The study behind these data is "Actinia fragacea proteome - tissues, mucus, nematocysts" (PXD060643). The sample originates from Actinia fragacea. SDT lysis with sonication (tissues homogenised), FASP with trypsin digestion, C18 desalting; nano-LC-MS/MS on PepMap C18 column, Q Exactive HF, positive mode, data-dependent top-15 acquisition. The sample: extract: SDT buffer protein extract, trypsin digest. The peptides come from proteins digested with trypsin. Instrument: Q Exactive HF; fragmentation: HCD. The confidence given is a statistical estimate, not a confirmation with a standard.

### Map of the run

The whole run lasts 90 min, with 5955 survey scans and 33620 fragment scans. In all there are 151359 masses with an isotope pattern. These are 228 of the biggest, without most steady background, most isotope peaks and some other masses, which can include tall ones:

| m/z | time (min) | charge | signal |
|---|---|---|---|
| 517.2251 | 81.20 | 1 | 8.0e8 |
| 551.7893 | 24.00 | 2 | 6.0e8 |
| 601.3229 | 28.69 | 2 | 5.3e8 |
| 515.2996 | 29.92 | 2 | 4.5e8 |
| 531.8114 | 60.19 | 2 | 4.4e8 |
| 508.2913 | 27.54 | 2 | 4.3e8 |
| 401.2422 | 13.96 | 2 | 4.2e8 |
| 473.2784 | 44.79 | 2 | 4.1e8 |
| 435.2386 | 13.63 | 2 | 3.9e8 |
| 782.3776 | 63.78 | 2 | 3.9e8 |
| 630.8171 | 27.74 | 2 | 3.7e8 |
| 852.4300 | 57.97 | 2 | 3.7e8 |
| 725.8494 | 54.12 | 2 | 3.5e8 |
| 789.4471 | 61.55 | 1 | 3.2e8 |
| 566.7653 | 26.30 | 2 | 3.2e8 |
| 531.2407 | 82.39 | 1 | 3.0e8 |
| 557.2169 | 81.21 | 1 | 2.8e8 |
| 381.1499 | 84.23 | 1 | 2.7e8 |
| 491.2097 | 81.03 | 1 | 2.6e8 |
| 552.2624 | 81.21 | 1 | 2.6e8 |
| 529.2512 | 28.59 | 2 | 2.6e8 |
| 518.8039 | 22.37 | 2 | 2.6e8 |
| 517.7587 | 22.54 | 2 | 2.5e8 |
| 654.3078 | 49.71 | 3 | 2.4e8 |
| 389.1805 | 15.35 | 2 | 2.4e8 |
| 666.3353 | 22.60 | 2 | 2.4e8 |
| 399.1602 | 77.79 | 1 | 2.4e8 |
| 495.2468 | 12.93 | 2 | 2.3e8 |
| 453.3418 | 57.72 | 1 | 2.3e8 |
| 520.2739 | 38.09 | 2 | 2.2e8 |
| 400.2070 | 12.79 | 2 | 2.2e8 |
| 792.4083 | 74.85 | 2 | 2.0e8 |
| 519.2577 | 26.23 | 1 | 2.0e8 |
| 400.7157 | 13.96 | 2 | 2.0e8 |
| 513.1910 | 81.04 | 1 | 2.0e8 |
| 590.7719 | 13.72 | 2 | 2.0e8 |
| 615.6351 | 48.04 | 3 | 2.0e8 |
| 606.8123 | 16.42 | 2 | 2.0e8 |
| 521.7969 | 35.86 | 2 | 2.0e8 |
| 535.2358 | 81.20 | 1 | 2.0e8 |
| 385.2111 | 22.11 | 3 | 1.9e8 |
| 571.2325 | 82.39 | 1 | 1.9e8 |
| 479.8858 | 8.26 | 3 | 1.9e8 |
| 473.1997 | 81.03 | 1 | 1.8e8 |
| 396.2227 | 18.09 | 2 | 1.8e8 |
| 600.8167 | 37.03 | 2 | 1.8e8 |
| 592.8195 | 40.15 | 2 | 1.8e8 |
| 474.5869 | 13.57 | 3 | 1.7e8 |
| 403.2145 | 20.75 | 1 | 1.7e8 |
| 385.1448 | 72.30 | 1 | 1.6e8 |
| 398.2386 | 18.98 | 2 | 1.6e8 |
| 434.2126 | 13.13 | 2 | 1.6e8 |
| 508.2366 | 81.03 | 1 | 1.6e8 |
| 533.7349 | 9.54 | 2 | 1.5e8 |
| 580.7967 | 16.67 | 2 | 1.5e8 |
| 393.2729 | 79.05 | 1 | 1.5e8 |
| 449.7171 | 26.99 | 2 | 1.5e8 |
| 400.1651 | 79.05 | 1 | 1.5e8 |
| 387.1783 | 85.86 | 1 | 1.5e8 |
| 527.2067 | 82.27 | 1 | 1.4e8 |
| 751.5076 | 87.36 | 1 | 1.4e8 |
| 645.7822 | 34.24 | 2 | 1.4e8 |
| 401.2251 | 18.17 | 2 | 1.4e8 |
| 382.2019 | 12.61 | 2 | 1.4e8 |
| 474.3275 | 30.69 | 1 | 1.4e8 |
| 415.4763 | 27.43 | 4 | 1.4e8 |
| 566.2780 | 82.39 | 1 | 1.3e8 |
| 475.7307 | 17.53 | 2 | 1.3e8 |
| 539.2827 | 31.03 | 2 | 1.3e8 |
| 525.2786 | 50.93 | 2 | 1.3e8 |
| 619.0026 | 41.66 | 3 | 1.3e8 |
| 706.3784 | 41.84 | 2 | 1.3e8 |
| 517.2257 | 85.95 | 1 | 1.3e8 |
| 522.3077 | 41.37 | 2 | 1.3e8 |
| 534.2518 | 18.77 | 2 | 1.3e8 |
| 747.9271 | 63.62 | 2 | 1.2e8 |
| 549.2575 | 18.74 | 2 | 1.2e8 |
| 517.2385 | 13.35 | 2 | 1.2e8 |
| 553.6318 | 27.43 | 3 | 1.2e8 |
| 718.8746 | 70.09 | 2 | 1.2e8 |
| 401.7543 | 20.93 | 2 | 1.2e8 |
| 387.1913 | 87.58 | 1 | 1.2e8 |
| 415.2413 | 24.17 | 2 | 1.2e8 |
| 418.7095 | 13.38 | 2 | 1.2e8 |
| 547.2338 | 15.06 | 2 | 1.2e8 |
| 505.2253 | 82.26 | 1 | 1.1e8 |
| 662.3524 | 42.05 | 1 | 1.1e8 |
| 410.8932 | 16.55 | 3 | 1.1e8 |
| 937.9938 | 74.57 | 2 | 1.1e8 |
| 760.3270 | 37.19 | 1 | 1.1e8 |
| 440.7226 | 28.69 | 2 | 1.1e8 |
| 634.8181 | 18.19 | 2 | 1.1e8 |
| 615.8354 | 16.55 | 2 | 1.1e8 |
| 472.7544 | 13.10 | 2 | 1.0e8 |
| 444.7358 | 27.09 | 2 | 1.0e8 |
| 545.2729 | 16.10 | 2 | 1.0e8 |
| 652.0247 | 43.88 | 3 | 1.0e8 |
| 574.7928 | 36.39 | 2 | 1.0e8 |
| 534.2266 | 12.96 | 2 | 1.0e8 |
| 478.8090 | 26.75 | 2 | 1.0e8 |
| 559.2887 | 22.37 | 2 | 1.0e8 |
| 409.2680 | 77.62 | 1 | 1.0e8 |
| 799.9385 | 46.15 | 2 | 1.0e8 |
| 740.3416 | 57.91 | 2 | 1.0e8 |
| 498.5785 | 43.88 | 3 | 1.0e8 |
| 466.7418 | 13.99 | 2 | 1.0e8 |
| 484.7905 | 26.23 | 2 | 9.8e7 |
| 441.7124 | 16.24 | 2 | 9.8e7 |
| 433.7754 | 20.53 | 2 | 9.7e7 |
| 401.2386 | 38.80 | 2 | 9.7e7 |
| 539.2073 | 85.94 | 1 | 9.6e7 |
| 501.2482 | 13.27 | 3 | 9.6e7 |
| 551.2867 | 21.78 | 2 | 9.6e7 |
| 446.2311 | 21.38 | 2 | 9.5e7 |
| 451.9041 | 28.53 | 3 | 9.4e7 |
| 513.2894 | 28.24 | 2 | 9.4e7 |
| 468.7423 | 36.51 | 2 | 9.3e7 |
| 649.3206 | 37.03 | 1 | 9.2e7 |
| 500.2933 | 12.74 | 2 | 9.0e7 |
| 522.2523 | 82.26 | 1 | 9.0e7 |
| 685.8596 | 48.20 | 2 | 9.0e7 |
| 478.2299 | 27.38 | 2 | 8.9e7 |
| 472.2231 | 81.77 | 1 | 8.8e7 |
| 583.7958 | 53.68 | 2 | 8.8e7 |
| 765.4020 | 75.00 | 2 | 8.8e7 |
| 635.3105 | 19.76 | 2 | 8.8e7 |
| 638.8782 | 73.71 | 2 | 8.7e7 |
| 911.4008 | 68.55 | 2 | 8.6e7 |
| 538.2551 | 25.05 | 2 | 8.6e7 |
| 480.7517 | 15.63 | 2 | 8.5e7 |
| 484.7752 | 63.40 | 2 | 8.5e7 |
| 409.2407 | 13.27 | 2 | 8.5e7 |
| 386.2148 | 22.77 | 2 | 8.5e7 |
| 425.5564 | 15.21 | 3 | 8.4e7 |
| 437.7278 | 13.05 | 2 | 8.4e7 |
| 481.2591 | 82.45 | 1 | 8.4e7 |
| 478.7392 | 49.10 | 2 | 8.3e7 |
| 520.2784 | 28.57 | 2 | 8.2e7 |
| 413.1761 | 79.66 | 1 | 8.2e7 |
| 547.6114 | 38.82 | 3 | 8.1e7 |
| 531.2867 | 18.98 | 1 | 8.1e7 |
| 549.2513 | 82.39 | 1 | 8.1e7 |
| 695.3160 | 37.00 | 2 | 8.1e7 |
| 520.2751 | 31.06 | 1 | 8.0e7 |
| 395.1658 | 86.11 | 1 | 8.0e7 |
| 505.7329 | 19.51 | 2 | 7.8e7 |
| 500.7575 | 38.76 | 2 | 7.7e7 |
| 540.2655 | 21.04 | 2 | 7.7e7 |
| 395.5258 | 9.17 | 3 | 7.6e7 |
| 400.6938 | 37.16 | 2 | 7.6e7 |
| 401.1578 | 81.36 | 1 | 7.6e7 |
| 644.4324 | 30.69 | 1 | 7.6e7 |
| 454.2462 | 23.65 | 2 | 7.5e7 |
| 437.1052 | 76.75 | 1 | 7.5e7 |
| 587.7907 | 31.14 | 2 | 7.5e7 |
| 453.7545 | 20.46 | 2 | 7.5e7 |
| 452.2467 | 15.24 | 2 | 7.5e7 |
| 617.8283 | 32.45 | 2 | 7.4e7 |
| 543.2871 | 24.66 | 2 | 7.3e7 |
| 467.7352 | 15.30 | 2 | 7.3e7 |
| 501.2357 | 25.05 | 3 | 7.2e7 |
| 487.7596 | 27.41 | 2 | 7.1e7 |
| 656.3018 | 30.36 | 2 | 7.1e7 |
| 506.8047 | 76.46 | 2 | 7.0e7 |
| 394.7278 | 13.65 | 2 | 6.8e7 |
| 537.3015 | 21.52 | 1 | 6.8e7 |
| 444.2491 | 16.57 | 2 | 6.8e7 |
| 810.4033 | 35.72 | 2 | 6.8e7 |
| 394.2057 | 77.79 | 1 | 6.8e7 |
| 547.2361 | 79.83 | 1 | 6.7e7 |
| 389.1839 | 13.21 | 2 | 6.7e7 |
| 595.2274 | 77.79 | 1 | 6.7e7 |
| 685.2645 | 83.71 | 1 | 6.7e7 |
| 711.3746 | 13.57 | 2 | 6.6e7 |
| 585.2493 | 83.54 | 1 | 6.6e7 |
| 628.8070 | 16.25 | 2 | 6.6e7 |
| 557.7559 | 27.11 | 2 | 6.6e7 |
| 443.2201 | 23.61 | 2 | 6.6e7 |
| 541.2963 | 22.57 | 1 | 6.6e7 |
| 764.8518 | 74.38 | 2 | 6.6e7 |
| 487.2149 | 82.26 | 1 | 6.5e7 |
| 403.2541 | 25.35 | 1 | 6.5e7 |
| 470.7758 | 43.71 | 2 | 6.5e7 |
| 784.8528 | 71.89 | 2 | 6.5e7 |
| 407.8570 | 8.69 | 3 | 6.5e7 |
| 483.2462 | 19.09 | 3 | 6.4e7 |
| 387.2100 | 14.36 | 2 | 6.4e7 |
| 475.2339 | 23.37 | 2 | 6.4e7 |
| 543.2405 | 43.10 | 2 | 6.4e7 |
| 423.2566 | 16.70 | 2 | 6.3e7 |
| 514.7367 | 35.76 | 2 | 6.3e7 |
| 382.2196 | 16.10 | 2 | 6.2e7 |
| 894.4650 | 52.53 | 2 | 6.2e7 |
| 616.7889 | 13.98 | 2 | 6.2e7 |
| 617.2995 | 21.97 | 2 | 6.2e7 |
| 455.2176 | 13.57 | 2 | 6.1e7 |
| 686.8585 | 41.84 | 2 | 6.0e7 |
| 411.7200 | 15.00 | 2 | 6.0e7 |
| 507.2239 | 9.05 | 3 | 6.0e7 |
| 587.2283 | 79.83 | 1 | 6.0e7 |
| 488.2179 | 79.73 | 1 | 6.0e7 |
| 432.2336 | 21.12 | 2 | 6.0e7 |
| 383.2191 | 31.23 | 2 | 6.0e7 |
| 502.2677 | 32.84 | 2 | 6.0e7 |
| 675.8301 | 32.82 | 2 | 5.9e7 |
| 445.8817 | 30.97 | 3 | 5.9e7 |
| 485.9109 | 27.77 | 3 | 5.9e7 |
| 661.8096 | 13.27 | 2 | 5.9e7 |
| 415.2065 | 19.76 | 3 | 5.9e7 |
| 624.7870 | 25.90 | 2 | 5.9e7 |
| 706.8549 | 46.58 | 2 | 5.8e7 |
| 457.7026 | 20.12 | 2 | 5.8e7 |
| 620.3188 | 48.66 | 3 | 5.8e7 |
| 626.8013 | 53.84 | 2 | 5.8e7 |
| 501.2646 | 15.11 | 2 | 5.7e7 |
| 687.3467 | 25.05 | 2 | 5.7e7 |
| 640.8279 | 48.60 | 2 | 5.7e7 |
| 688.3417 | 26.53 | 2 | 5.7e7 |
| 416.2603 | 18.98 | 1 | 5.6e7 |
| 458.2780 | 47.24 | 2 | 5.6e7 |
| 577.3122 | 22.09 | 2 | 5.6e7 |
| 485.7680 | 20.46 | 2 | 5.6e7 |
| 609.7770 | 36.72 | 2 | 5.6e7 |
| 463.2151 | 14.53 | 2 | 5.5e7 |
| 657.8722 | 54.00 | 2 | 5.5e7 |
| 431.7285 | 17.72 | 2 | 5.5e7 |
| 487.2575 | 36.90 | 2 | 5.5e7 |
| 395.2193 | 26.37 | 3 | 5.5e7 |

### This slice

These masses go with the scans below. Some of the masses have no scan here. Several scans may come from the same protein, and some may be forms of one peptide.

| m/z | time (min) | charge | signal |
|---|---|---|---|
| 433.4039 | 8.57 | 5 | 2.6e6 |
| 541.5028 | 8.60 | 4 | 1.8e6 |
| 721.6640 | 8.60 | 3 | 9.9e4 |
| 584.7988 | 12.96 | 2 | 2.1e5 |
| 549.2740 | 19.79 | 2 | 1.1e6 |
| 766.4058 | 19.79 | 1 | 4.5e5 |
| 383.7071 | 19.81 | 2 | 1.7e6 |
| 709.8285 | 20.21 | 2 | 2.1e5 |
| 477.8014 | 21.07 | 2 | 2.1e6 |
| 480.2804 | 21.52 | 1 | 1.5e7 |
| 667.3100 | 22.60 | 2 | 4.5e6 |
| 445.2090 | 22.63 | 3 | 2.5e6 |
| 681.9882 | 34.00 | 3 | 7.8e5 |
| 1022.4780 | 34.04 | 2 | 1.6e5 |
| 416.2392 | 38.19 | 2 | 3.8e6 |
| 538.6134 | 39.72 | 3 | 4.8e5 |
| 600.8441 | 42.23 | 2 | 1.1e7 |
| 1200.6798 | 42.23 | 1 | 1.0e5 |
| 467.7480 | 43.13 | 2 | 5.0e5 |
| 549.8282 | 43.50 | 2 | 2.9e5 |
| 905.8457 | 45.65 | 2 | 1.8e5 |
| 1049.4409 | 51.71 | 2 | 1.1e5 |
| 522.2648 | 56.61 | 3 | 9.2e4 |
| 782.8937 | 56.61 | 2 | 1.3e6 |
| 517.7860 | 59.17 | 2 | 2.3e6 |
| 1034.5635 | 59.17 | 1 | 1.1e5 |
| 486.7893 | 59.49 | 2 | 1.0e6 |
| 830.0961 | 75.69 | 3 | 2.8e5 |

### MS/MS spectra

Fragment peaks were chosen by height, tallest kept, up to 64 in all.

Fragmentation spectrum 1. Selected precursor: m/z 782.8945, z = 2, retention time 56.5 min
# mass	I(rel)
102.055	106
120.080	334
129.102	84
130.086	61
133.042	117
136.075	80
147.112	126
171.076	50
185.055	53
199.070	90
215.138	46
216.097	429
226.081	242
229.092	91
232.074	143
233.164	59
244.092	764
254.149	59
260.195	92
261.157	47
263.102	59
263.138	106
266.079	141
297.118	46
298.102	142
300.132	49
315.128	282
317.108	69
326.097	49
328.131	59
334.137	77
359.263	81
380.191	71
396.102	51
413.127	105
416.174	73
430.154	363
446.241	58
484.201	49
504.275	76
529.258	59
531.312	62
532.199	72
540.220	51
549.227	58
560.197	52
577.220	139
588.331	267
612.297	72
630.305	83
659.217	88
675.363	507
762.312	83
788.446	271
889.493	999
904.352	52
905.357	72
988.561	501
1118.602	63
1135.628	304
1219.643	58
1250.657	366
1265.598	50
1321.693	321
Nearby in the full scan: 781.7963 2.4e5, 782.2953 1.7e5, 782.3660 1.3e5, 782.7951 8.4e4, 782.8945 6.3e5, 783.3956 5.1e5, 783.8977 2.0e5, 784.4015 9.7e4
Peaks accounted for:
m/z 102.06: immonium E
m/z 120.08: immonium F
m/z 129.10: y1-H2O
m/z 130.09: y1-NH3
m/z 147.11: y1
m/z 215.14: internal TL
m/z 216.10: a2
m/z 226.08: b2-H2O
m/z 244.09: b2
m/z 260.20: y2
m/z 263.10: internal DF
m/z 297.12: b3-H2O
m/z 298.10: b3-NH3
m/z 315.13: b3
m/z 317.11: internal SGGD
m/z 334.14: internal ADF
m/z 359.26: y3
m/z 413.13: b4-NH3
m/z 430.15: b4
m/z 531.31: y5
m/z 549.23: a5
m/z 560.20: b5-NH3
m/z 577.22: b5
m/z 588.33: y6
m/z 675.36: y7
m/z 788.45: y8
m/z 889.49: y9
m/z 988.56: y10
m/z 1118.60: y11-NH3
m/z 1135.63: y11
m/z 1250.66: y12
m/z 1321.69: y13
Best match: NEADFVTLSGGDVLK
Match confidence: 99%
Alternatives: nothing close

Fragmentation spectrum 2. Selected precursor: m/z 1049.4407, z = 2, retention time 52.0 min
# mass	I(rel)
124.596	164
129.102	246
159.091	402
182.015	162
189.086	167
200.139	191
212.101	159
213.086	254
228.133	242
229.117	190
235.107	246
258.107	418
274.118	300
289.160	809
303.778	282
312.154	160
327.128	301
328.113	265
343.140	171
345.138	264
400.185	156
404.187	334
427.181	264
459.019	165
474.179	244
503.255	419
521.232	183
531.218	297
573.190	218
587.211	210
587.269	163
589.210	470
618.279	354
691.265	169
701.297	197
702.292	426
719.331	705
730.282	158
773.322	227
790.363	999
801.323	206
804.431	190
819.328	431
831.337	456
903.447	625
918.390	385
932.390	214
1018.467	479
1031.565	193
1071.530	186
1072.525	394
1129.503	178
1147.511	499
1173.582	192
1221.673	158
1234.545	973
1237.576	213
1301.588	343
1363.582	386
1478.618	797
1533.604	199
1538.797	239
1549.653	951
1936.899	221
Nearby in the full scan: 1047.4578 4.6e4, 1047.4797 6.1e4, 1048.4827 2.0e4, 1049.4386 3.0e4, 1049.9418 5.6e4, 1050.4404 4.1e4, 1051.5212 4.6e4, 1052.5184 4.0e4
Peaks accounted for:
m/z 159.09: immonium W
m/z 189.09: b2
m/z 229.12: internal DL
m/z 258.11: b3-H2O
m/z 274.12: internal SW
m/z 289.16: y2
m/z 345.14: b4-H2O
m/z 404.19: y3
m/z 503.26: y4
m/z 531.22: b5-H2O
m/z 618.28: y5
m/z 702.29: y6-NH3
m/z 719.33: y6
m/z 790.36: y7
m/z 903.45: y8
m/z 1018.47: y9
m/z 1129.50: y10-H2O
m/z 1147.51: y10
m/z 1234.55: y11
m/z 1363.58: y12
m/z 1478.62: y13
m/z 1549.65: y14
Best match: STSSWADESEDLATDVDNR
Match confidence: 99%
Alternatives: nothing close

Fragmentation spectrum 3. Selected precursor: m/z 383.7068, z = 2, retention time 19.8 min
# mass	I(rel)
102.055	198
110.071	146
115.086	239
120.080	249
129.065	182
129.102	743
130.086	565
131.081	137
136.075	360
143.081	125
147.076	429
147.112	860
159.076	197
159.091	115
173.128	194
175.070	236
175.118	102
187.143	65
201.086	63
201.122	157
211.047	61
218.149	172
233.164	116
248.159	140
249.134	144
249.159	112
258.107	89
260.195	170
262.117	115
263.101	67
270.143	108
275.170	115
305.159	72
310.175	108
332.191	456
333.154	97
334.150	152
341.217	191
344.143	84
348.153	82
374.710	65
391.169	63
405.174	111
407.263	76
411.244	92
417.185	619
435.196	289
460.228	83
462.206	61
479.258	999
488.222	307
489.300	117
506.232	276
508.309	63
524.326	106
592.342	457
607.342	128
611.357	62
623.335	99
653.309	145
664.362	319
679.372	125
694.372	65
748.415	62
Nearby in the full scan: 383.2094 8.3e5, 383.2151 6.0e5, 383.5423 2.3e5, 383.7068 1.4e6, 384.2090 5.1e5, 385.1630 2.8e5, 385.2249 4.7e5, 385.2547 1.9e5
Peaks accounted for:
m/z 120.08: immonium F
m/z 129.10: y1-H2O
m/z 130.09: y1-NH3
m/z 147.08: a2
m/z 147.11: y1
m/z 175.07: b2
m/z 201.12: y2-NH3
m/z 218.15: y2
m/z 262.12: internal FGG
m/z 270.14: b3-H2O
m/z 275.17: y3
m/z 332.19: y4
m/z 333.15: internal FGGA
m/z 479.26: y5
m/z 592.34: y6
m/z 679.37: y7
Best match: SSIFGGAK
Match confidence: 99%
Alternatives: nothing close

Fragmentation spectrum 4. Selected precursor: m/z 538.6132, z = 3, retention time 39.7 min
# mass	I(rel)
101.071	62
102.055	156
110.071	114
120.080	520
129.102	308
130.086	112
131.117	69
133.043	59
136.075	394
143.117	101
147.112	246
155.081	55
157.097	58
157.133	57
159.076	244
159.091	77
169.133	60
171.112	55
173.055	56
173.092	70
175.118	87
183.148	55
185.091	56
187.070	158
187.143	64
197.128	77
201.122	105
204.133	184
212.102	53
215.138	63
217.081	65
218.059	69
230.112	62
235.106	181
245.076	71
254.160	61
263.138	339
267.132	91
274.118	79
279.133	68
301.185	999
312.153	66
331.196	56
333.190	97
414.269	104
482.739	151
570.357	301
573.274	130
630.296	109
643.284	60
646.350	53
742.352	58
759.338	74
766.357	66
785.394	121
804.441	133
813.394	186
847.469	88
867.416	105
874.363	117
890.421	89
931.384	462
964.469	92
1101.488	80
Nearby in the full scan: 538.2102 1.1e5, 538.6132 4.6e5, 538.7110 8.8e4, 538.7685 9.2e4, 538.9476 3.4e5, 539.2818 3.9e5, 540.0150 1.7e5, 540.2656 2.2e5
Peaks accounted for:
m/z 102.06: immonium E
m/z 120.08: immonium F
m/z 129.10: y1-H2O
m/z 130.09: y1-NH3
m/z 143.12: internal GI-CO
m/z 147.11: y1
m/z 155.08: internal PG
m/z 157.10: internal GV
m/z 159.08: internal GE-CO
m/z 171.11: internal GI
m/z 173.06: internal DG
m/z 187.07: internal GE
m/z 204.13: y2
m/z 217.08: internal ED-CO
m/z 245.08: internal ED
m/z 254.16: b2
m/z 301.19: y3
m/z 414.27: y4
m/z 570.36: y6
m/z 573.27: b5
m/z 630.30: b6
m/z 759.34: b7
m/z 874.36: b8
m/z 931.38: b9
m/z 1101.49: b11
Best match: RPGFDGEDGIGVIPGK
Match confidence: 99%
Alternatives: nothing close

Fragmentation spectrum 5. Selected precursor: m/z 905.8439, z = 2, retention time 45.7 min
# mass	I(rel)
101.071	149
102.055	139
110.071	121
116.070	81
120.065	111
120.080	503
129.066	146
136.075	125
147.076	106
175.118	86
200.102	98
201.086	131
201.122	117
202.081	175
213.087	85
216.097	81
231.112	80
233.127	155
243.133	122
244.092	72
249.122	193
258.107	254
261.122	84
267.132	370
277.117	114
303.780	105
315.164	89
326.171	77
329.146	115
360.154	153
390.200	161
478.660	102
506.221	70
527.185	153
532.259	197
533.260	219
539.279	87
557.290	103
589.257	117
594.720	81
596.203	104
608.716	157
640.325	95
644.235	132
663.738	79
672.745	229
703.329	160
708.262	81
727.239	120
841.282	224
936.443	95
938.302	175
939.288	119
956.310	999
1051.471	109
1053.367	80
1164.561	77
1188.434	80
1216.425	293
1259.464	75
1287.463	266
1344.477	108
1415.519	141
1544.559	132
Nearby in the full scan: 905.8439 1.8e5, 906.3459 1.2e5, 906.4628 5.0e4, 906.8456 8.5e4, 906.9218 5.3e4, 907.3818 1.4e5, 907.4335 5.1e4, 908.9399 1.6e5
Peaks accounted for:
m/z 101.07: internal AG-CO
m/z 102.06: y1-H2O
m/z 110.07: immonium H
m/z 120.07: y1
m/z 120.08: immonium F
m/z 129.07: internal AG
m/z 136.08: immonium Y
m/z 200.10: internal AGA
m/z 201.09: internal AE
m/z 213.09: internal DP
m/z 233.13: internal PY-CO
m/z 249.12: y2-H2O
m/z 258.11: internal GAE
m/z 261.12: internal PY
m/z 267.13: y2
m/z 277.12: internal EF
m/z 329.15: internal AGAE
m/z 478.66: b10++
m/z 506.22: y5-H2O
m/z 527.19: b11++
m/z 589.26: internal PYAGAE
m/z 596.20: b7
m/z 608.72: b12++
m/z 644.24: b13++
m/z 663.74: b14-H2O++
m/z 672.75: b14++
m/z 708.26: b15++
m/z 727.24: b8
m/z 841.28: b9
m/z 938.30: b10-H2O
m/z 939.29: b10-NH3
m/z 956.31: b10
m/z 1053.37: b11
m/z 1188.43: a12
m/z 1216.43: b12
m/z 1259.46: a13
m/z 1287.46: b13
m/z 1344.48: b14
m/z 1415.52: b15
m/z 1544.56: b16
Best match: DGHGGGDMNDPYAGAEFT
Match confidence: 90%
Alternatives: nothing close

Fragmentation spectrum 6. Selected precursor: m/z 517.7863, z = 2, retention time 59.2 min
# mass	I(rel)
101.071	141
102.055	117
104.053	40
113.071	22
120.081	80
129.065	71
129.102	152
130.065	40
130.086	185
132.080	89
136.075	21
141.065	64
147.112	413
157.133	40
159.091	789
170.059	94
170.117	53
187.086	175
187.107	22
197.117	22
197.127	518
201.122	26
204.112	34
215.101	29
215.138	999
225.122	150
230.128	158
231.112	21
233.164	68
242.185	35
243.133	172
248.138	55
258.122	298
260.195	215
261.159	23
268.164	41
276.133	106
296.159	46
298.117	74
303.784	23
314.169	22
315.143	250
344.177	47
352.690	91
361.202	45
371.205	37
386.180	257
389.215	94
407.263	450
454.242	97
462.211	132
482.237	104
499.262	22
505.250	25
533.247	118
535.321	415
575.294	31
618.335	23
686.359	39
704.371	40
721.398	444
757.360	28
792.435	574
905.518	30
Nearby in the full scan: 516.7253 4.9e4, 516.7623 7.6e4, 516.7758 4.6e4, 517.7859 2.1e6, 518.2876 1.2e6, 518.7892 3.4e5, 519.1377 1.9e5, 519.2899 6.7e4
Peaks accounted for:
m/z 101.07: immonium Q
m/z 102.06: immonium E
m/z 120.08: immonium F
m/z 129.10: y1-H2O
m/z 130.09: y1-NH3
m/z 147.11: y1
m/z 159.09: immonium W
m/z 242.19: y2-H2O
m/z 260.20: y2
m/z 298.12: b2-NH3
m/z 315.14: b2
m/z 386.18: b3
m/z 505.25: a4
m/z 533.25: b4
m/z 757.36: b6-H2O
Best match: WQAFLELK
Match confidence: 98%
Alternatives: nothing close

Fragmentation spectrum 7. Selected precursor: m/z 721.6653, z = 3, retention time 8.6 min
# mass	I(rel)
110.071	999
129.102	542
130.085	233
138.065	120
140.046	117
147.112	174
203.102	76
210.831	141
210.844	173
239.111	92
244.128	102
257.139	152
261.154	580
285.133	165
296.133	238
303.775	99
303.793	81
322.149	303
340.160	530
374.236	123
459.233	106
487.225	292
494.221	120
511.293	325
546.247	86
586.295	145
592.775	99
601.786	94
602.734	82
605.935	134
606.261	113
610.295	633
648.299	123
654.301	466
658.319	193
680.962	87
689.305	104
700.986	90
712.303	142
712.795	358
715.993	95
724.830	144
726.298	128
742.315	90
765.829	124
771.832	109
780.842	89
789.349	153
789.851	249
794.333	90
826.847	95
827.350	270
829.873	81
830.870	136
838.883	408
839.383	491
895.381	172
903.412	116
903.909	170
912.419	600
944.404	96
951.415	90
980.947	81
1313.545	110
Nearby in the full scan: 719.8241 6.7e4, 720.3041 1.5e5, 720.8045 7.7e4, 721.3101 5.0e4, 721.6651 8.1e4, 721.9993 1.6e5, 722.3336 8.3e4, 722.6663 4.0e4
Peaks accounted for:
m/z 110.07: immonium H
m/z 129.10: y1-H2O
m/z 130.09: y1-NH3
m/z 147.11: y1
m/z 203.10: b2
m/z 239.11: internal TH
m/z 244.13: y2-NH3
m/z 257.14: internal HF-CO
m/z 261.15: y2
m/z 285.13: internal HF
m/z 322.15: b3-H2O
m/z 340.16: b3
m/z 374.24: y3
m/z 459.23: a4
m/z 487.23: b4
m/z 511.29: y4
m/z 586.30: b5
m/z 601.79: y10-NH3++
m/z 610.30: y10++
m/z 654.30: y17+++
m/z 715.99: precursor-NH3+++
m/z 724.83: y13++
m/z 780.84: y14-NH3++
m/z 789.35: y14++
m/z 789.85: y14++ isotope
m/z 826.85: b15++
m/z 829.87: y15-H2O++
m/z 838.88: y15++
m/z 839.38: y15++ isotope
m/z 895.38: b16++
m/z 903.41: y16-H2O++
m/z 903.91: y16-NH3++
m/z 912.42: y16++
m/z 944.40: b9
m/z 980.95: y17++
Best match: TTHFVEGGDHGNREDHINK
Match confidence: 99%
Alternatives: nothing close

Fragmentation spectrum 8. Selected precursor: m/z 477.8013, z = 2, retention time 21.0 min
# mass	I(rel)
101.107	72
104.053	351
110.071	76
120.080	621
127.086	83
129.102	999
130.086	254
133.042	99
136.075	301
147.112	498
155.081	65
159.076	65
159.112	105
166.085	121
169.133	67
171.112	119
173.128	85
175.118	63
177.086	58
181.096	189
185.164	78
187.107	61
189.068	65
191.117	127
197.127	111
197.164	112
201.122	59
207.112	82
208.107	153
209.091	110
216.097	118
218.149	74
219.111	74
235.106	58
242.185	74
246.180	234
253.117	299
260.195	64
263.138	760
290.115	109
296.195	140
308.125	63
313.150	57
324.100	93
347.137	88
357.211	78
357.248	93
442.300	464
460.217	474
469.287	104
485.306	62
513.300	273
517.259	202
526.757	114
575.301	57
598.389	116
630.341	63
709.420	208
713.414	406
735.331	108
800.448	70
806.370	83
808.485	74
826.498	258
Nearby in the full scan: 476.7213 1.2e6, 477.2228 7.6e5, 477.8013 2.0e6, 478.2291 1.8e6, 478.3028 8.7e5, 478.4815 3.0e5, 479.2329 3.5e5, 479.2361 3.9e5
Peaks accounted for:
m/z 101.11: a1
m/z 129.10: y1-H2O
m/z 130.09: y1-NH3
m/z 147.11: y1
m/z 242.19: b2
m/z 246.18: y2
m/z 296.20: internal VPV
m/z 357.21: b3
m/z 442.30: y4
m/z 469.29: precursor-NH3++
m/z 485.31: a5
m/z 513.30: b5
m/z 598.39: y6
m/z 709.42: b7
m/z 713.41: y7
m/z 808.49: b8
m/z 826.50: y8
Best match: KLDGVPVVK
Match confidence: 99%
Alternatives: nothing close

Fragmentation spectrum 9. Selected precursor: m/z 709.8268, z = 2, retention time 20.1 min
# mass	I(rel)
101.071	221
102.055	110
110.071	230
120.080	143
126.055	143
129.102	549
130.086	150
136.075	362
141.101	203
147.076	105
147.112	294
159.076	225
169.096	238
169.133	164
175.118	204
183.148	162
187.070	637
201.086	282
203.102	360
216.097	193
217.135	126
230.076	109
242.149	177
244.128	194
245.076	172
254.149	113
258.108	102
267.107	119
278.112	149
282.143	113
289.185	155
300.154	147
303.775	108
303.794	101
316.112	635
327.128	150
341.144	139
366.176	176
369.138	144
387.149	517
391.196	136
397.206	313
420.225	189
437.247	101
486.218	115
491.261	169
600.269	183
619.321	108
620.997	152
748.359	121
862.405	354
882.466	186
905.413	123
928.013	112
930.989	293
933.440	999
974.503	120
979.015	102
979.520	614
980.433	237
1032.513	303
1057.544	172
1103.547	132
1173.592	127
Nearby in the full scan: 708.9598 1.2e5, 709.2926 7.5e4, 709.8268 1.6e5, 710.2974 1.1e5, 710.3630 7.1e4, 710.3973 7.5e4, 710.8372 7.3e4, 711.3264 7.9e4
Peaks accounted for:
m/z 101.07: immonium Q
m/z 102.06: immonium E
m/z 129.10: y1-H2O
m/z 130.09: y1-NH3
m/z 147.11: y1
m/z 159.08: a2
m/z 187.07: b2
m/z 242.15: internal AVA
m/z 282.14: internal EAV-H2O
m/z 289.19: y3
m/z 300.15: internal EAV
m/z 316.11: b3
m/z 366.18: y7-NH3++
m/z 369.14: b4-H2O
m/z 387.15: b4
m/z 420.23: y4
m/z 486.22: b5
m/z 491.26: y5
m/z 619.32: y6
m/z 748.36: y7
m/z 862.41: y8
m/z 933.44: y9
m/z 1032.51: y10
m/z 1103.55: y11
Best match: ADEAVANEQAMAAK
Match confidence: 99%
Alternatives: nothing close

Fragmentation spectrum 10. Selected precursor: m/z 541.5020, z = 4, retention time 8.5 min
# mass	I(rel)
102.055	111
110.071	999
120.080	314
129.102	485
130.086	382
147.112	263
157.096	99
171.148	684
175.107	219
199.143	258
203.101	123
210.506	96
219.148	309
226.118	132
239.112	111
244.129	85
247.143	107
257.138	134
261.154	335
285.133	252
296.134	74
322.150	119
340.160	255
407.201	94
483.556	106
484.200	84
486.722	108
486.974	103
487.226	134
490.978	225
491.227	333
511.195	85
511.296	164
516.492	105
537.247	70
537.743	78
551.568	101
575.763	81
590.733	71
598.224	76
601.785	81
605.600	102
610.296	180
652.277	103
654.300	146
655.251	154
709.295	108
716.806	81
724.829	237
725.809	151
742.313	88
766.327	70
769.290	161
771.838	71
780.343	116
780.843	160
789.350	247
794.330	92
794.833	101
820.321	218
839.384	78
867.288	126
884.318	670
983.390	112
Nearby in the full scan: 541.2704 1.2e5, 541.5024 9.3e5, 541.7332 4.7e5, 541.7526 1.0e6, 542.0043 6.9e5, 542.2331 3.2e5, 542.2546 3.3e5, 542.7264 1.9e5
The same neutral mass as scan 7, at another charge and at about the same time. Shared peaks include scan 7's b4, y1, y2, y4, y10++, y13++, y14++ and y17+++.
Peaks accounted for:
m/z 102.06: immonium E
m/z 110.07: immonium H
m/z 120.08: immonium F
m/z 129.10: y1-H2O
m/z 130.09: y1-NH3
m/z 147.11: y1
m/z 175.11: a2
m/z 203.10: b2
m/z 219.15: internal FV-CO
m/z 239.11: internal TH
m/z 244.13: y2-NH3
m/z 247.14: internal FV
m/z 257.14: internal HF-CO
m/z 261.15: y2
m/z 285.13: internal HF
m/z 322.15: b3-H2O
m/z 340.16: b3
m/z 407.20: y10+++
m/z 483.56: y13+++
m/z 487.23: b4
m/z 490.98: y17++++
m/z 491.23: y17++++ isotope
m/z 511.30: y4
m/z 537.25: precursor-NH3++++
m/z 551.57: b15+++
m/z 601.79: y10-NH3++
m/z 610.30: y10++
m/z 654.30: y17+++
m/z 724.83: y13++
m/z 780.34: y14-H2O++
m/z 780.84: y14-NH3++
m/z 789.35: y14++
Best match: TTHFVEGGDHGNREDHINK
Match confidence: 99%
Alternatives: nothing close

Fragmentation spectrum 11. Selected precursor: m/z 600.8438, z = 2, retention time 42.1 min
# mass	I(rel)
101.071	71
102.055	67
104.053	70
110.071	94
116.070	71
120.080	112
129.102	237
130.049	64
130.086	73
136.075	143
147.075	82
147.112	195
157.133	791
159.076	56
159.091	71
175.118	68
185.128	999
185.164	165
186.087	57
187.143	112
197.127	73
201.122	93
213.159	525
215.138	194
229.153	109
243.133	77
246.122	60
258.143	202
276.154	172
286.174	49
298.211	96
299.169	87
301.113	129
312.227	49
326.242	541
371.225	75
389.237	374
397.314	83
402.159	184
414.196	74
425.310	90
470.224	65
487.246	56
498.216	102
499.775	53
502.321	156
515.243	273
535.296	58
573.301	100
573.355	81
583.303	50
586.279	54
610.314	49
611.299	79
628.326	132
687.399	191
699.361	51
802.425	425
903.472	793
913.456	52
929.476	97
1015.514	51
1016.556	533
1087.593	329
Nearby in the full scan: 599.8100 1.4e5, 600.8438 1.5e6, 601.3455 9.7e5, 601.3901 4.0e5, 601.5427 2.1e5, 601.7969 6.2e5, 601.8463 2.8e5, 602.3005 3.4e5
Peaks accounted for:
m/z 102.06: immonium E
m/z 129.10: y1-H2O
m/z 130.09: y1-NH3
m/z 147.11: y1
m/z 157.13: a2
m/z 185.13: b2
m/z 186.09: internal NA
m/z 187.14: internal LT-CO
m/z 197.13: internal LT-H2O
m/z 215.14: internal LT
m/z 243.13: internal IE
m/z 258.14: y2-H2O
m/z 276.15: y2
m/z 286.17: internal ALT
m/z 298.21: b3
m/z 299.17: internal NAI
m/z 301.11: internal DNA
m/z 371.23: y3-H2O
m/z 389.24: y3
m/z 402.16: internal TDNA
m/z 414.20: internal DNAI
m/z 499.78: y9-H2O++
m/z 502.32: y4
m/z 535.30: y10-H2O++
m/z 573.36: y5
m/z 610.31: b6-H2O
m/z 611.30: b6-NH3
m/z 628.33: b6
m/z 687.40: y6
m/z 699.36: b7
m/z 802.43: y7
m/z 903.47: y8
m/z 1016.56: y9
m/z 1087.59: y10
Best match: IALTDNAIIEK
Match confidence: 99%
Alternatives: nothing close

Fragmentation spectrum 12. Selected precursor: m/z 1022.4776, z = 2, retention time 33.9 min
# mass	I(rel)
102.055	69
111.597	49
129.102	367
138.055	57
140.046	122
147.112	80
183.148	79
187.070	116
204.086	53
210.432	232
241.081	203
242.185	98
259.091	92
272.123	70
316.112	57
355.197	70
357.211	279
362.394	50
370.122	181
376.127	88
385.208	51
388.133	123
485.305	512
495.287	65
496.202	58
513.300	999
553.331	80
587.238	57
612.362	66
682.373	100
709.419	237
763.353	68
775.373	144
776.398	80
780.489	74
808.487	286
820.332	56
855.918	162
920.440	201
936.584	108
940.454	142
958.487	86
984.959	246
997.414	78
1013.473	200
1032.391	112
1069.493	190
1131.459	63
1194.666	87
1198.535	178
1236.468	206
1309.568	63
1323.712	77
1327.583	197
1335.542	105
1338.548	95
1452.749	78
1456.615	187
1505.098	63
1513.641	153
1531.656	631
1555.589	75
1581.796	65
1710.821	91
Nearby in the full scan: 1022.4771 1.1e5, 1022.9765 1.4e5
Relative to scan 8, the neutral mass is about 1089.35 Da heavier. Recurring here: scan 8's b2, b3, b5, b7 and b8. Moved by the same mass: that scan's y1 to 1236.47 (y10 here), y2 to 1335.54 (y11 here), y4 to 1531.66 (y13 here).
Peaks accounted for:
m/z 102.06: immonium E
m/z 187.07: y2-H2O
m/z 241.08: internal EE-H2O
m/z 242.19: b2
m/z 259.09: internal EE
m/z 272.12: internal DGV
m/z 316.11: y3-H2O
m/z 357.21: b3
m/z 370.12: internal EEE-H2O
m/z 385.21: internal LDGV
m/z 388.13: internal EEE
m/z 485.31: a5
m/z 495.29: b5-H2O
m/z 513.30: b5
m/z 553.33: internal PVVKE
m/z 682.37: internal PVVKEE
m/z 709.42: b7
m/z 780.49: a8
m/z 808.49: b8
m/z 855.92: b15++
m/z 920.44: b16++
m/z 936.58: b9
m/z 984.96: b17++
m/z 1013.47: precursor-H2O++
m/z 1194.67: b11
m/z 1236.47: y10
m/z 1323.71: b12
m/z 1335.54: y11
m/z 1452.75: b13
m/z 1513.64: y13-H2O
m/z 1531.66: y13
m/z 1581.80: b14
m/z 1710.82: b15
Best match: KLDGVPVVKEEEEEEEEG
Match confidence: 99%
Alternatives: nothing close

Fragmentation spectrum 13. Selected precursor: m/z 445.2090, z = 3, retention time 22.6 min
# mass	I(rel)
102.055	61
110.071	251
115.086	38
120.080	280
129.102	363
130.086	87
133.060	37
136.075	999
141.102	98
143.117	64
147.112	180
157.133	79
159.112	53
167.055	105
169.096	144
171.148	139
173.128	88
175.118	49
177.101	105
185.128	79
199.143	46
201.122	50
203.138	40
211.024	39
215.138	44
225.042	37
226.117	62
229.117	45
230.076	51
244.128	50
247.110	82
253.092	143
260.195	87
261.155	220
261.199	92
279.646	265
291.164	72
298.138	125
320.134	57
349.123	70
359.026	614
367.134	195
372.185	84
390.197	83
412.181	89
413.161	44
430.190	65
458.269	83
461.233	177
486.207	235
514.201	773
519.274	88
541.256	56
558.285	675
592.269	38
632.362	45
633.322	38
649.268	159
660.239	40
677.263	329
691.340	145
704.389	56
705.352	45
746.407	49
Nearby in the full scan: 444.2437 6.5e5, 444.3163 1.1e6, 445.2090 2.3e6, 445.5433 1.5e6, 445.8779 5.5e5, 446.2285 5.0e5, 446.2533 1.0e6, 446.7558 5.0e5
Peaks accounted for:
m/z 102.06: immonium E
m/z 110.07: immonium H
m/z 120.08: immonium F
m/z 129.10: y1-H2O
m/z 130.09: y1-NH3
m/z 136.08: immonium Y
m/z 141.10: internal PA-CO
m/z 147.11: y1
m/z 169.10: internal PA
m/z 230.08: internal DN
m/z 244.13: y2-NH3
m/z 253.09: b2
m/z 261.16: y2
m/z 279.65: y5++
m/z 298.14: internal PAE
m/z 349.12: b3-H2O
m/z 367.13: b3
m/z 372.19: y3-H2O
m/z 390.20: y3
m/z 412.18: internal PAEN
m/z 461.23: y4
m/z 486.21: a4
m/z 514.20: b4
m/z 541.26: y5-NH3
m/z 558.29: y5
m/z 649.27: a5
m/z 660.24: b5-NH3
m/z 677.26: b5
Best match: HDNFYVPAENK
Match confidence: 99%
Alternatives: nothing close

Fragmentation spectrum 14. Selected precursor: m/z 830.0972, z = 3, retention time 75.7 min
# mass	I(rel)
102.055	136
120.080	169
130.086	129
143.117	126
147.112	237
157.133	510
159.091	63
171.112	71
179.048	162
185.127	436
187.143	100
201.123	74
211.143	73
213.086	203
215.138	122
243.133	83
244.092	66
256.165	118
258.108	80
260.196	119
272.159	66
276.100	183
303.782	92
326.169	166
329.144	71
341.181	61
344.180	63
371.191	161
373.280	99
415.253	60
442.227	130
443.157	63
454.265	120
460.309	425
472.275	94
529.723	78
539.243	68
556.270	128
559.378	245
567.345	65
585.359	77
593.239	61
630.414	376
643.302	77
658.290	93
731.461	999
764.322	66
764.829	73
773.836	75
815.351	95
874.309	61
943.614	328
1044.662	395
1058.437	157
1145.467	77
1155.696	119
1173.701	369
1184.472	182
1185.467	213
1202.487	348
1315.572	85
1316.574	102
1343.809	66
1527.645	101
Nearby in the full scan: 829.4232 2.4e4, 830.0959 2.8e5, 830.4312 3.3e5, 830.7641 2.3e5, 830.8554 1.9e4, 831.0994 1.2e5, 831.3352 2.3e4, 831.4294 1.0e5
Peaks accounted for:
m/z 102.06: immonium E
m/z 130.09: y1-NH3
m/z 143.12: internal GI-CO
m/z 147.11: y1
m/z 157.13: a2
m/z 171.11: internal GI
m/z 185.13: b2
m/z 187.14: y3++
m/z 201.12: internal VT
m/z 215.14: internal TL
m/z 243.13: internal IE
m/z 244.09: internal NE
m/z 256.17: b3
m/z 258.11: internal ADA
m/z 260.20: y2
m/z 272.16: internal VTA
m/z 326.17: internal IET-H2O
m/z 344.18: internal IET
m/z 371.19: b4
m/z 373.28: y3
m/z 415.25: internal TLVT
m/z 442.23: b5
m/z 460.31: y4
m/z 539.24: b6-NH3
m/z 556.27: b6
m/z 559.38: y5
m/z 630.41: y6
m/z 643.30: b7
m/z 731.46: y7
m/z 815.35: b9
m/z 943.61: y9
m/z 1044.66: y10
m/z 1058.44: b11
m/z 1145.47: b12
m/z 1155.70: y11-H2O
m/z 1173.70: y11
m/z 1184.47: b13-H2O
m/z 1185.47: b13-NH3
m/z 1202.49: b13
m/z 1315.57: b14
m/z 1316.57: b14 isotope
m/z 1343.81: y13
m/z 1527.65: b16-H2O
Best match: AIADANSGDNESGIETLVTAVSLIK
Match confidence: 99%
Alternatives: nothing close

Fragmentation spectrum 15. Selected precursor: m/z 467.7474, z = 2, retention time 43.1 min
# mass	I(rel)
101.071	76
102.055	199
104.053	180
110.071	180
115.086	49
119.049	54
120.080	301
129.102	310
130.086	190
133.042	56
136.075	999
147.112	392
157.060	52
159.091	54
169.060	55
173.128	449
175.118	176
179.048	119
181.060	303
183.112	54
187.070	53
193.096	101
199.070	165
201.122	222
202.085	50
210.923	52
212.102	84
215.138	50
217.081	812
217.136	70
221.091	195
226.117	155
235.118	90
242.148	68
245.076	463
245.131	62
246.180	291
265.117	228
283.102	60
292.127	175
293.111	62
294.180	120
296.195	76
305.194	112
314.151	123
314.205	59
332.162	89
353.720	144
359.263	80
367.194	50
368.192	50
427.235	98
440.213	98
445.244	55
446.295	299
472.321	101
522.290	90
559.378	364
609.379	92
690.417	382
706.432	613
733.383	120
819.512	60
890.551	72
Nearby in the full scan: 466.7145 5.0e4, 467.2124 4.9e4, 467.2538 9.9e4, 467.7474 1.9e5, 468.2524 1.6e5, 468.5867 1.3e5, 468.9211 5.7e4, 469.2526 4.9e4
Peaks accounted for:
m/z 102.06: immonium E
m/z 104.05: immonium M
m/z 129.10: y1-H2O
m/z 130.09: y1-NH3
m/z 147.11: y1
m/z 215.14: y4-NH3++
m/z 217.08: a2
m/z 245.08: b2
m/z 246.18: y2
m/z 296.20: internal LSI-H2O
m/z 314.15: internal MLS-H2O
m/z 314.21: internal LSI
m/z 332.16: internal MLS
m/z 359.26: y3
m/z 445.24: internal MLSI
m/z 446.30: y4
m/z 559.38: y5
m/z 690.42: y6
Best match: DEMLSIVK
Match confidence: 95%
Alternatives: nothing close

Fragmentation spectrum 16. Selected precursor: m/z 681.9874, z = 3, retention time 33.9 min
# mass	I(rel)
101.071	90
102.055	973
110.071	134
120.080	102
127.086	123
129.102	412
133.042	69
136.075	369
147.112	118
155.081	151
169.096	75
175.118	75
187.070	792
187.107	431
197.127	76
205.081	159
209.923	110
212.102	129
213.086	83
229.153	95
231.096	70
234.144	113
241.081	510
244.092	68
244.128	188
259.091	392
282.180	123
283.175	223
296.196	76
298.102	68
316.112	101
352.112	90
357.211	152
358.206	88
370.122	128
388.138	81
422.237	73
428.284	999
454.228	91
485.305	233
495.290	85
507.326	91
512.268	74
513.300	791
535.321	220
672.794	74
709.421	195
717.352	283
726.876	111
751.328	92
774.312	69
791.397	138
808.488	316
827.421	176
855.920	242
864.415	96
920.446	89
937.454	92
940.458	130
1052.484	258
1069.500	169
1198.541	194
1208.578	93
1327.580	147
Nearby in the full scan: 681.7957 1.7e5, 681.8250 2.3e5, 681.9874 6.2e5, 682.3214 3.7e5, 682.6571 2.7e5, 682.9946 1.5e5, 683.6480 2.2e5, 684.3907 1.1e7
The same neutral mass as scan 12, at another charge and at about the same time. Shared peaks include that scan's b3, b5, b7, b8, b15++ and b16++.
Peaks accounted for:
m/z 102.06: immonium E
m/z 187.07: y2-H2O
m/z 205.08: y2
m/z 296.20: internal VPV
m/z 316.11: y3-H2O
m/z 357.21: b3
m/z 485.31: a5
m/z 495.29: b5-H2O
m/z 513.30: b5
m/z 709.42: b7
m/z 726.88: b13++
m/z 791.40: b14++
m/z 808.49: b8
m/z 855.92: b15++
m/z 920.45: b16++
Best match: KLDGVPVVKEEEEEEEEG
Match confidence: 90%
Alternatives: nothing close

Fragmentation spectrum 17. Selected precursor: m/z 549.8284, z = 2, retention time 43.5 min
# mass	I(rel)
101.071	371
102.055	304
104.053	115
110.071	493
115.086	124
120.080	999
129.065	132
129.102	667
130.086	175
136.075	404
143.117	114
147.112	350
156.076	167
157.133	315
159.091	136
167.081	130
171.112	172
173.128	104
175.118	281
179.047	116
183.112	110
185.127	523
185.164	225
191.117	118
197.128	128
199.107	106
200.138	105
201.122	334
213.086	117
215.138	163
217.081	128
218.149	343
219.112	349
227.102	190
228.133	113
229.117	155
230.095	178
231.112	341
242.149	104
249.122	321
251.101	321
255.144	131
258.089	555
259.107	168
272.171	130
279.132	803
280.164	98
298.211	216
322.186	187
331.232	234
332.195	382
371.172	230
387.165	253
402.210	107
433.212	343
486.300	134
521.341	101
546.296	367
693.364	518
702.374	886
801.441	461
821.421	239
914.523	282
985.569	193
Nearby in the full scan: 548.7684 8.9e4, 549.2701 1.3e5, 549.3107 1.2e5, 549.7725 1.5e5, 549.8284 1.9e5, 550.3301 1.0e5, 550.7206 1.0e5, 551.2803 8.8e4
Peaks accounted for:
m/z 102.06: immonium E
m/z 157.13: a2
m/z 175.12: y1
m/z 185.13: b2
m/z 255.14: y2-NH3
m/z 272.17: y2
m/z 298.21: b3
m/z 486.30: y4
m/z 702.37: y6
m/z 801.44: y7
m/z 914.52: y8
m/z 985.57: y9
Best match: IALVSETLPR
Match confidence: 99%
Alternatives: nothing close

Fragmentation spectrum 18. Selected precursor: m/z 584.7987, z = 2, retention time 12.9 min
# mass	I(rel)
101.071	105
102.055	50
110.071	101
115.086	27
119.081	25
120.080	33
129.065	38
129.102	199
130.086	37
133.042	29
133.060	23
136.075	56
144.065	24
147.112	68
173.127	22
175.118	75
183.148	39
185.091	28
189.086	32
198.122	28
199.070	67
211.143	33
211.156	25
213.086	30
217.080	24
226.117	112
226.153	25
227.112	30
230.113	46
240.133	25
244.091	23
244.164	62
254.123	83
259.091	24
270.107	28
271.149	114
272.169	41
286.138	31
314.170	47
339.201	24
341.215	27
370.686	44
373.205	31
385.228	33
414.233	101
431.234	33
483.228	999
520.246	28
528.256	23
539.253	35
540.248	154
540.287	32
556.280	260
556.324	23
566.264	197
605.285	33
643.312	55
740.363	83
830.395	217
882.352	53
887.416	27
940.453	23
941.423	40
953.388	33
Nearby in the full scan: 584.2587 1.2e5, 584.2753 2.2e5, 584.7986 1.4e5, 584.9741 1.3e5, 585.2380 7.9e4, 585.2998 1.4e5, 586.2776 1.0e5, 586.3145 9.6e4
Peaks accounted for:
m/z 101.07: immonium Q
m/z 102.06: immonium E
m/z 129.10: y1-H2O
m/z 130.09: y1-NH3
m/z 147.11: y1
m/z 183.15: a2
m/z 211.14: b2
m/z 339.20: b3
m/z 528.26: y9++
m/z 605.29: y5
m/z 830.40: y7
m/z 941.42: y8-NH3
Best match: LPQPQTNNEK
Match confidence: 75%
Alternatives: nothing close

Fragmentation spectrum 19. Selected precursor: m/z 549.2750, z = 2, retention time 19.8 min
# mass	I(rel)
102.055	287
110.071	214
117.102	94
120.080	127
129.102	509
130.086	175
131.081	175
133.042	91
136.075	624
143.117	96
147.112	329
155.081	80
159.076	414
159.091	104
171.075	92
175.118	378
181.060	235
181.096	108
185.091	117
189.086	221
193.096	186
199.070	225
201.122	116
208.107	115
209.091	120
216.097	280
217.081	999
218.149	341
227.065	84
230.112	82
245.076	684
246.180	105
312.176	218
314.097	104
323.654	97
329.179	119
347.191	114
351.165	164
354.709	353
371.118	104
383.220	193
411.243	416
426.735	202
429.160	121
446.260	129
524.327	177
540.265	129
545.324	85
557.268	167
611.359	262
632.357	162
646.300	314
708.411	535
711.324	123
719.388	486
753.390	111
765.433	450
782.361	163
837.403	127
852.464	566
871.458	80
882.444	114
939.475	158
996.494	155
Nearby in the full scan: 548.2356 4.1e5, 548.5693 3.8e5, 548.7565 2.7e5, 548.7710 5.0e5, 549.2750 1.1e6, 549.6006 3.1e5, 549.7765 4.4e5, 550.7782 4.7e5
Peaks accounted for:
m/z 102.06: immonium E
m/z 129.10: y1-H2O
m/z 130.09: y1-NH3
m/z 131.08: a2
m/z 136.08: immonium Y
m/z 147.11: y1
m/z 159.08: b2
m/z 201.12: y2-NH3
m/z 216.10: b3
m/z 218.15: y2
m/z 329.18: y3-H2O
m/z 347.19: y3
m/z 446.26: y4
m/z 540.27: precursor-H2O++
m/z 545.32: y5
m/z 632.36: y6
m/z 719.39: y7
m/z 882.44: y8
m/z 939.48: y9
m/z 996.49: y10
Best match: TGGYSSVVEAK
Match confidence: 99%
Alternatives: nothing close

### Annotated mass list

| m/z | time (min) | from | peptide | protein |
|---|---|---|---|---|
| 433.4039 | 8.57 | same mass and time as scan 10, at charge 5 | TTHFVEGGDHGNREDHINK | Large ribosomal subunit protein uL30 (A0A6P8I9H4) |
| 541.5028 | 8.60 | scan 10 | TTHFVEGGDHGNREDHINK | Large ribosomal subunit protein uL30 (A0A6P8I9H4) |
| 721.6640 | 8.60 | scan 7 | TTHFVEGGDHGNREDHINK | Large ribosomal subunit protein uL30 (A0A6P8I9H4) |
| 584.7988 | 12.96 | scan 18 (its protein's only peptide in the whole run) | LPQPQTNNEK (uncertain) | Uncharacterized protein LOC116293538 isoform X1 (A0A6P8HKE0), if the peptide is right (rests on one peptide) |
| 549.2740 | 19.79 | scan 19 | TGGYSSVVEAK | Protein NipSnap homolog 1-like (A0A6P8HWA2) |
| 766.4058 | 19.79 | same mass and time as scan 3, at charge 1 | SSIFGGAK | Eukaryotic translation initiation factor 4B-like isoform X1 (A0A6P8I5I8) |
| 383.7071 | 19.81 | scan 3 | SSIFGGAK | Eukaryotic translation initiation factor 4B-like isoform X1 (A0A6P8I5I8) |
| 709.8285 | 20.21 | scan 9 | ADEAVANEQAMAAK | Dynein axonemal heavy chain 7 (A0A6P8HD79) |
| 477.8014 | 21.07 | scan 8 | KLDGVPVVK | Dynein axonemal light chain 1 (A0A6P8I1M7) |
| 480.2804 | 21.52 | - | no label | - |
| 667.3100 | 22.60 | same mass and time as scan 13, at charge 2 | HDNFYVPAENK | Large ribosomal subunit protein uL30 (A0A6P8I9H4) |
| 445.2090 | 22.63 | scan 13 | HDNFYVPAENK | Large ribosomal subunit protein uL30 (A0A6P8I9H4) |
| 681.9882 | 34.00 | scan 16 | KLDGVPVVKEEEEEEEEG | Dynein axonemal light chain 1 (A0A6P8I1M7) |
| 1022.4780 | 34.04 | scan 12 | KLDGVPVVKEEEEEEEEG | Dynein axonemal light chain 1 (A0A6P8I1M7) |
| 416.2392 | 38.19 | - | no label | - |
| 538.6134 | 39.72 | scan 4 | RPGFDGEDGIGVIPGK | Dynein axonemal heavy chain 7 (A0A6P8HD79) |
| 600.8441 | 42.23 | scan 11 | IALTDNAIIEK | Large ribosomal subunit protein uL30 (A0A6P8I9H4) |
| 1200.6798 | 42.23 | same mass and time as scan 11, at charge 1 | IALTDNAIIEK | Large ribosomal subunit protein uL30 (A0A6P8I9H4) |
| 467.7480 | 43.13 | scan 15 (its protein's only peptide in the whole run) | DEMLSIVK | Neuronal calcium sensor 1-like (A0A6P8I2W5) (rests on one peptide) |
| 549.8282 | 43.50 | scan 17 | IALVSETLPR | Protein NipSnap homolog 1-like (A0A6P8HWA2) |
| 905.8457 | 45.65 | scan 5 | DGHGGGDMNDPYAGAEFT | Eukaryotic translation initiation factor 4B-like isoform X1 (A0A6P8I5I8) |
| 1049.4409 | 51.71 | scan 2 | STSSWADESEDLATDVDNR | Eukaryotic translation initiation factor 4B-like isoform X1 (A0A6P8I5I8) |
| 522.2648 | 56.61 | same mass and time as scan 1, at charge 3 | NEADFVTLSGGDVLK | Melanotransferrin-like (A0A6P8IS45) |
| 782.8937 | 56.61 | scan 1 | NEADFVTLSGGDVLK | Melanotransferrin-like (A0A6P8IS45) |
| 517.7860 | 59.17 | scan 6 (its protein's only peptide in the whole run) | WQAFLELK | Dynein heavy chain 5, axonemal-like (A0A6P8J629) (rests on one peptide) |
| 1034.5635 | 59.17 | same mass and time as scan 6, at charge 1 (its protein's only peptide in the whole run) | WQAFLELK | Dynein heavy chain 5, axonemal-like (A0A6P8J629) (rests on one peptide) |
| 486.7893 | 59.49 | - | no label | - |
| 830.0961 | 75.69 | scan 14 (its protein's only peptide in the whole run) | AIADANSGDNESGIETLVTAVSLIK | Cleavage and polyadenylation specificity factor subunit 6-like isoform X1 (A0A6P8IFR0) (rests on one peptide) |

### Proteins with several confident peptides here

- Scans 2, 3 and 5: 3 peptides of Eukaryotic translation initiation factor 4B-like isoform X1 (LOC116299322, A0A6P8I5I8, Actinia tenebrosa). These scans cover residues 39-57, 296-313 and 523-530 of its 777 residues.
- Scans 4 and 9: 2 peptides of Dynein axonemal heavy chain 7 (LOC116288074, A0A6P8HD79, Actinia tenebrosa). These scans cover residues 47-62 and 2631-2644 of its 4009 residues.
- Scans 7, 10, 11 and 13: 3 peptides of Large ribosomal subunit protein uL30 (LOC116297251, A0A6P8I9H4, Actinia tenebrosa). These scans cover residues 75-85, 164-174 and 221-239 of its 245 residues.
- Scans 8, 12 and 16: 2 peptides of Dynein axonemal light chain 1 (LOC116297538, A0A6P8I1M7, Actinia tenebrosa). These scans cover residues 175-192 of its 192 residues.
- Scans 17 and 19: 2 peptides of Protein NipSnap homolog 1-like (LOC116293613, A0A6P8HWA2, Actinia tenebrosa). These scans cover residues 89-98 and 130-140 of its 285 residues.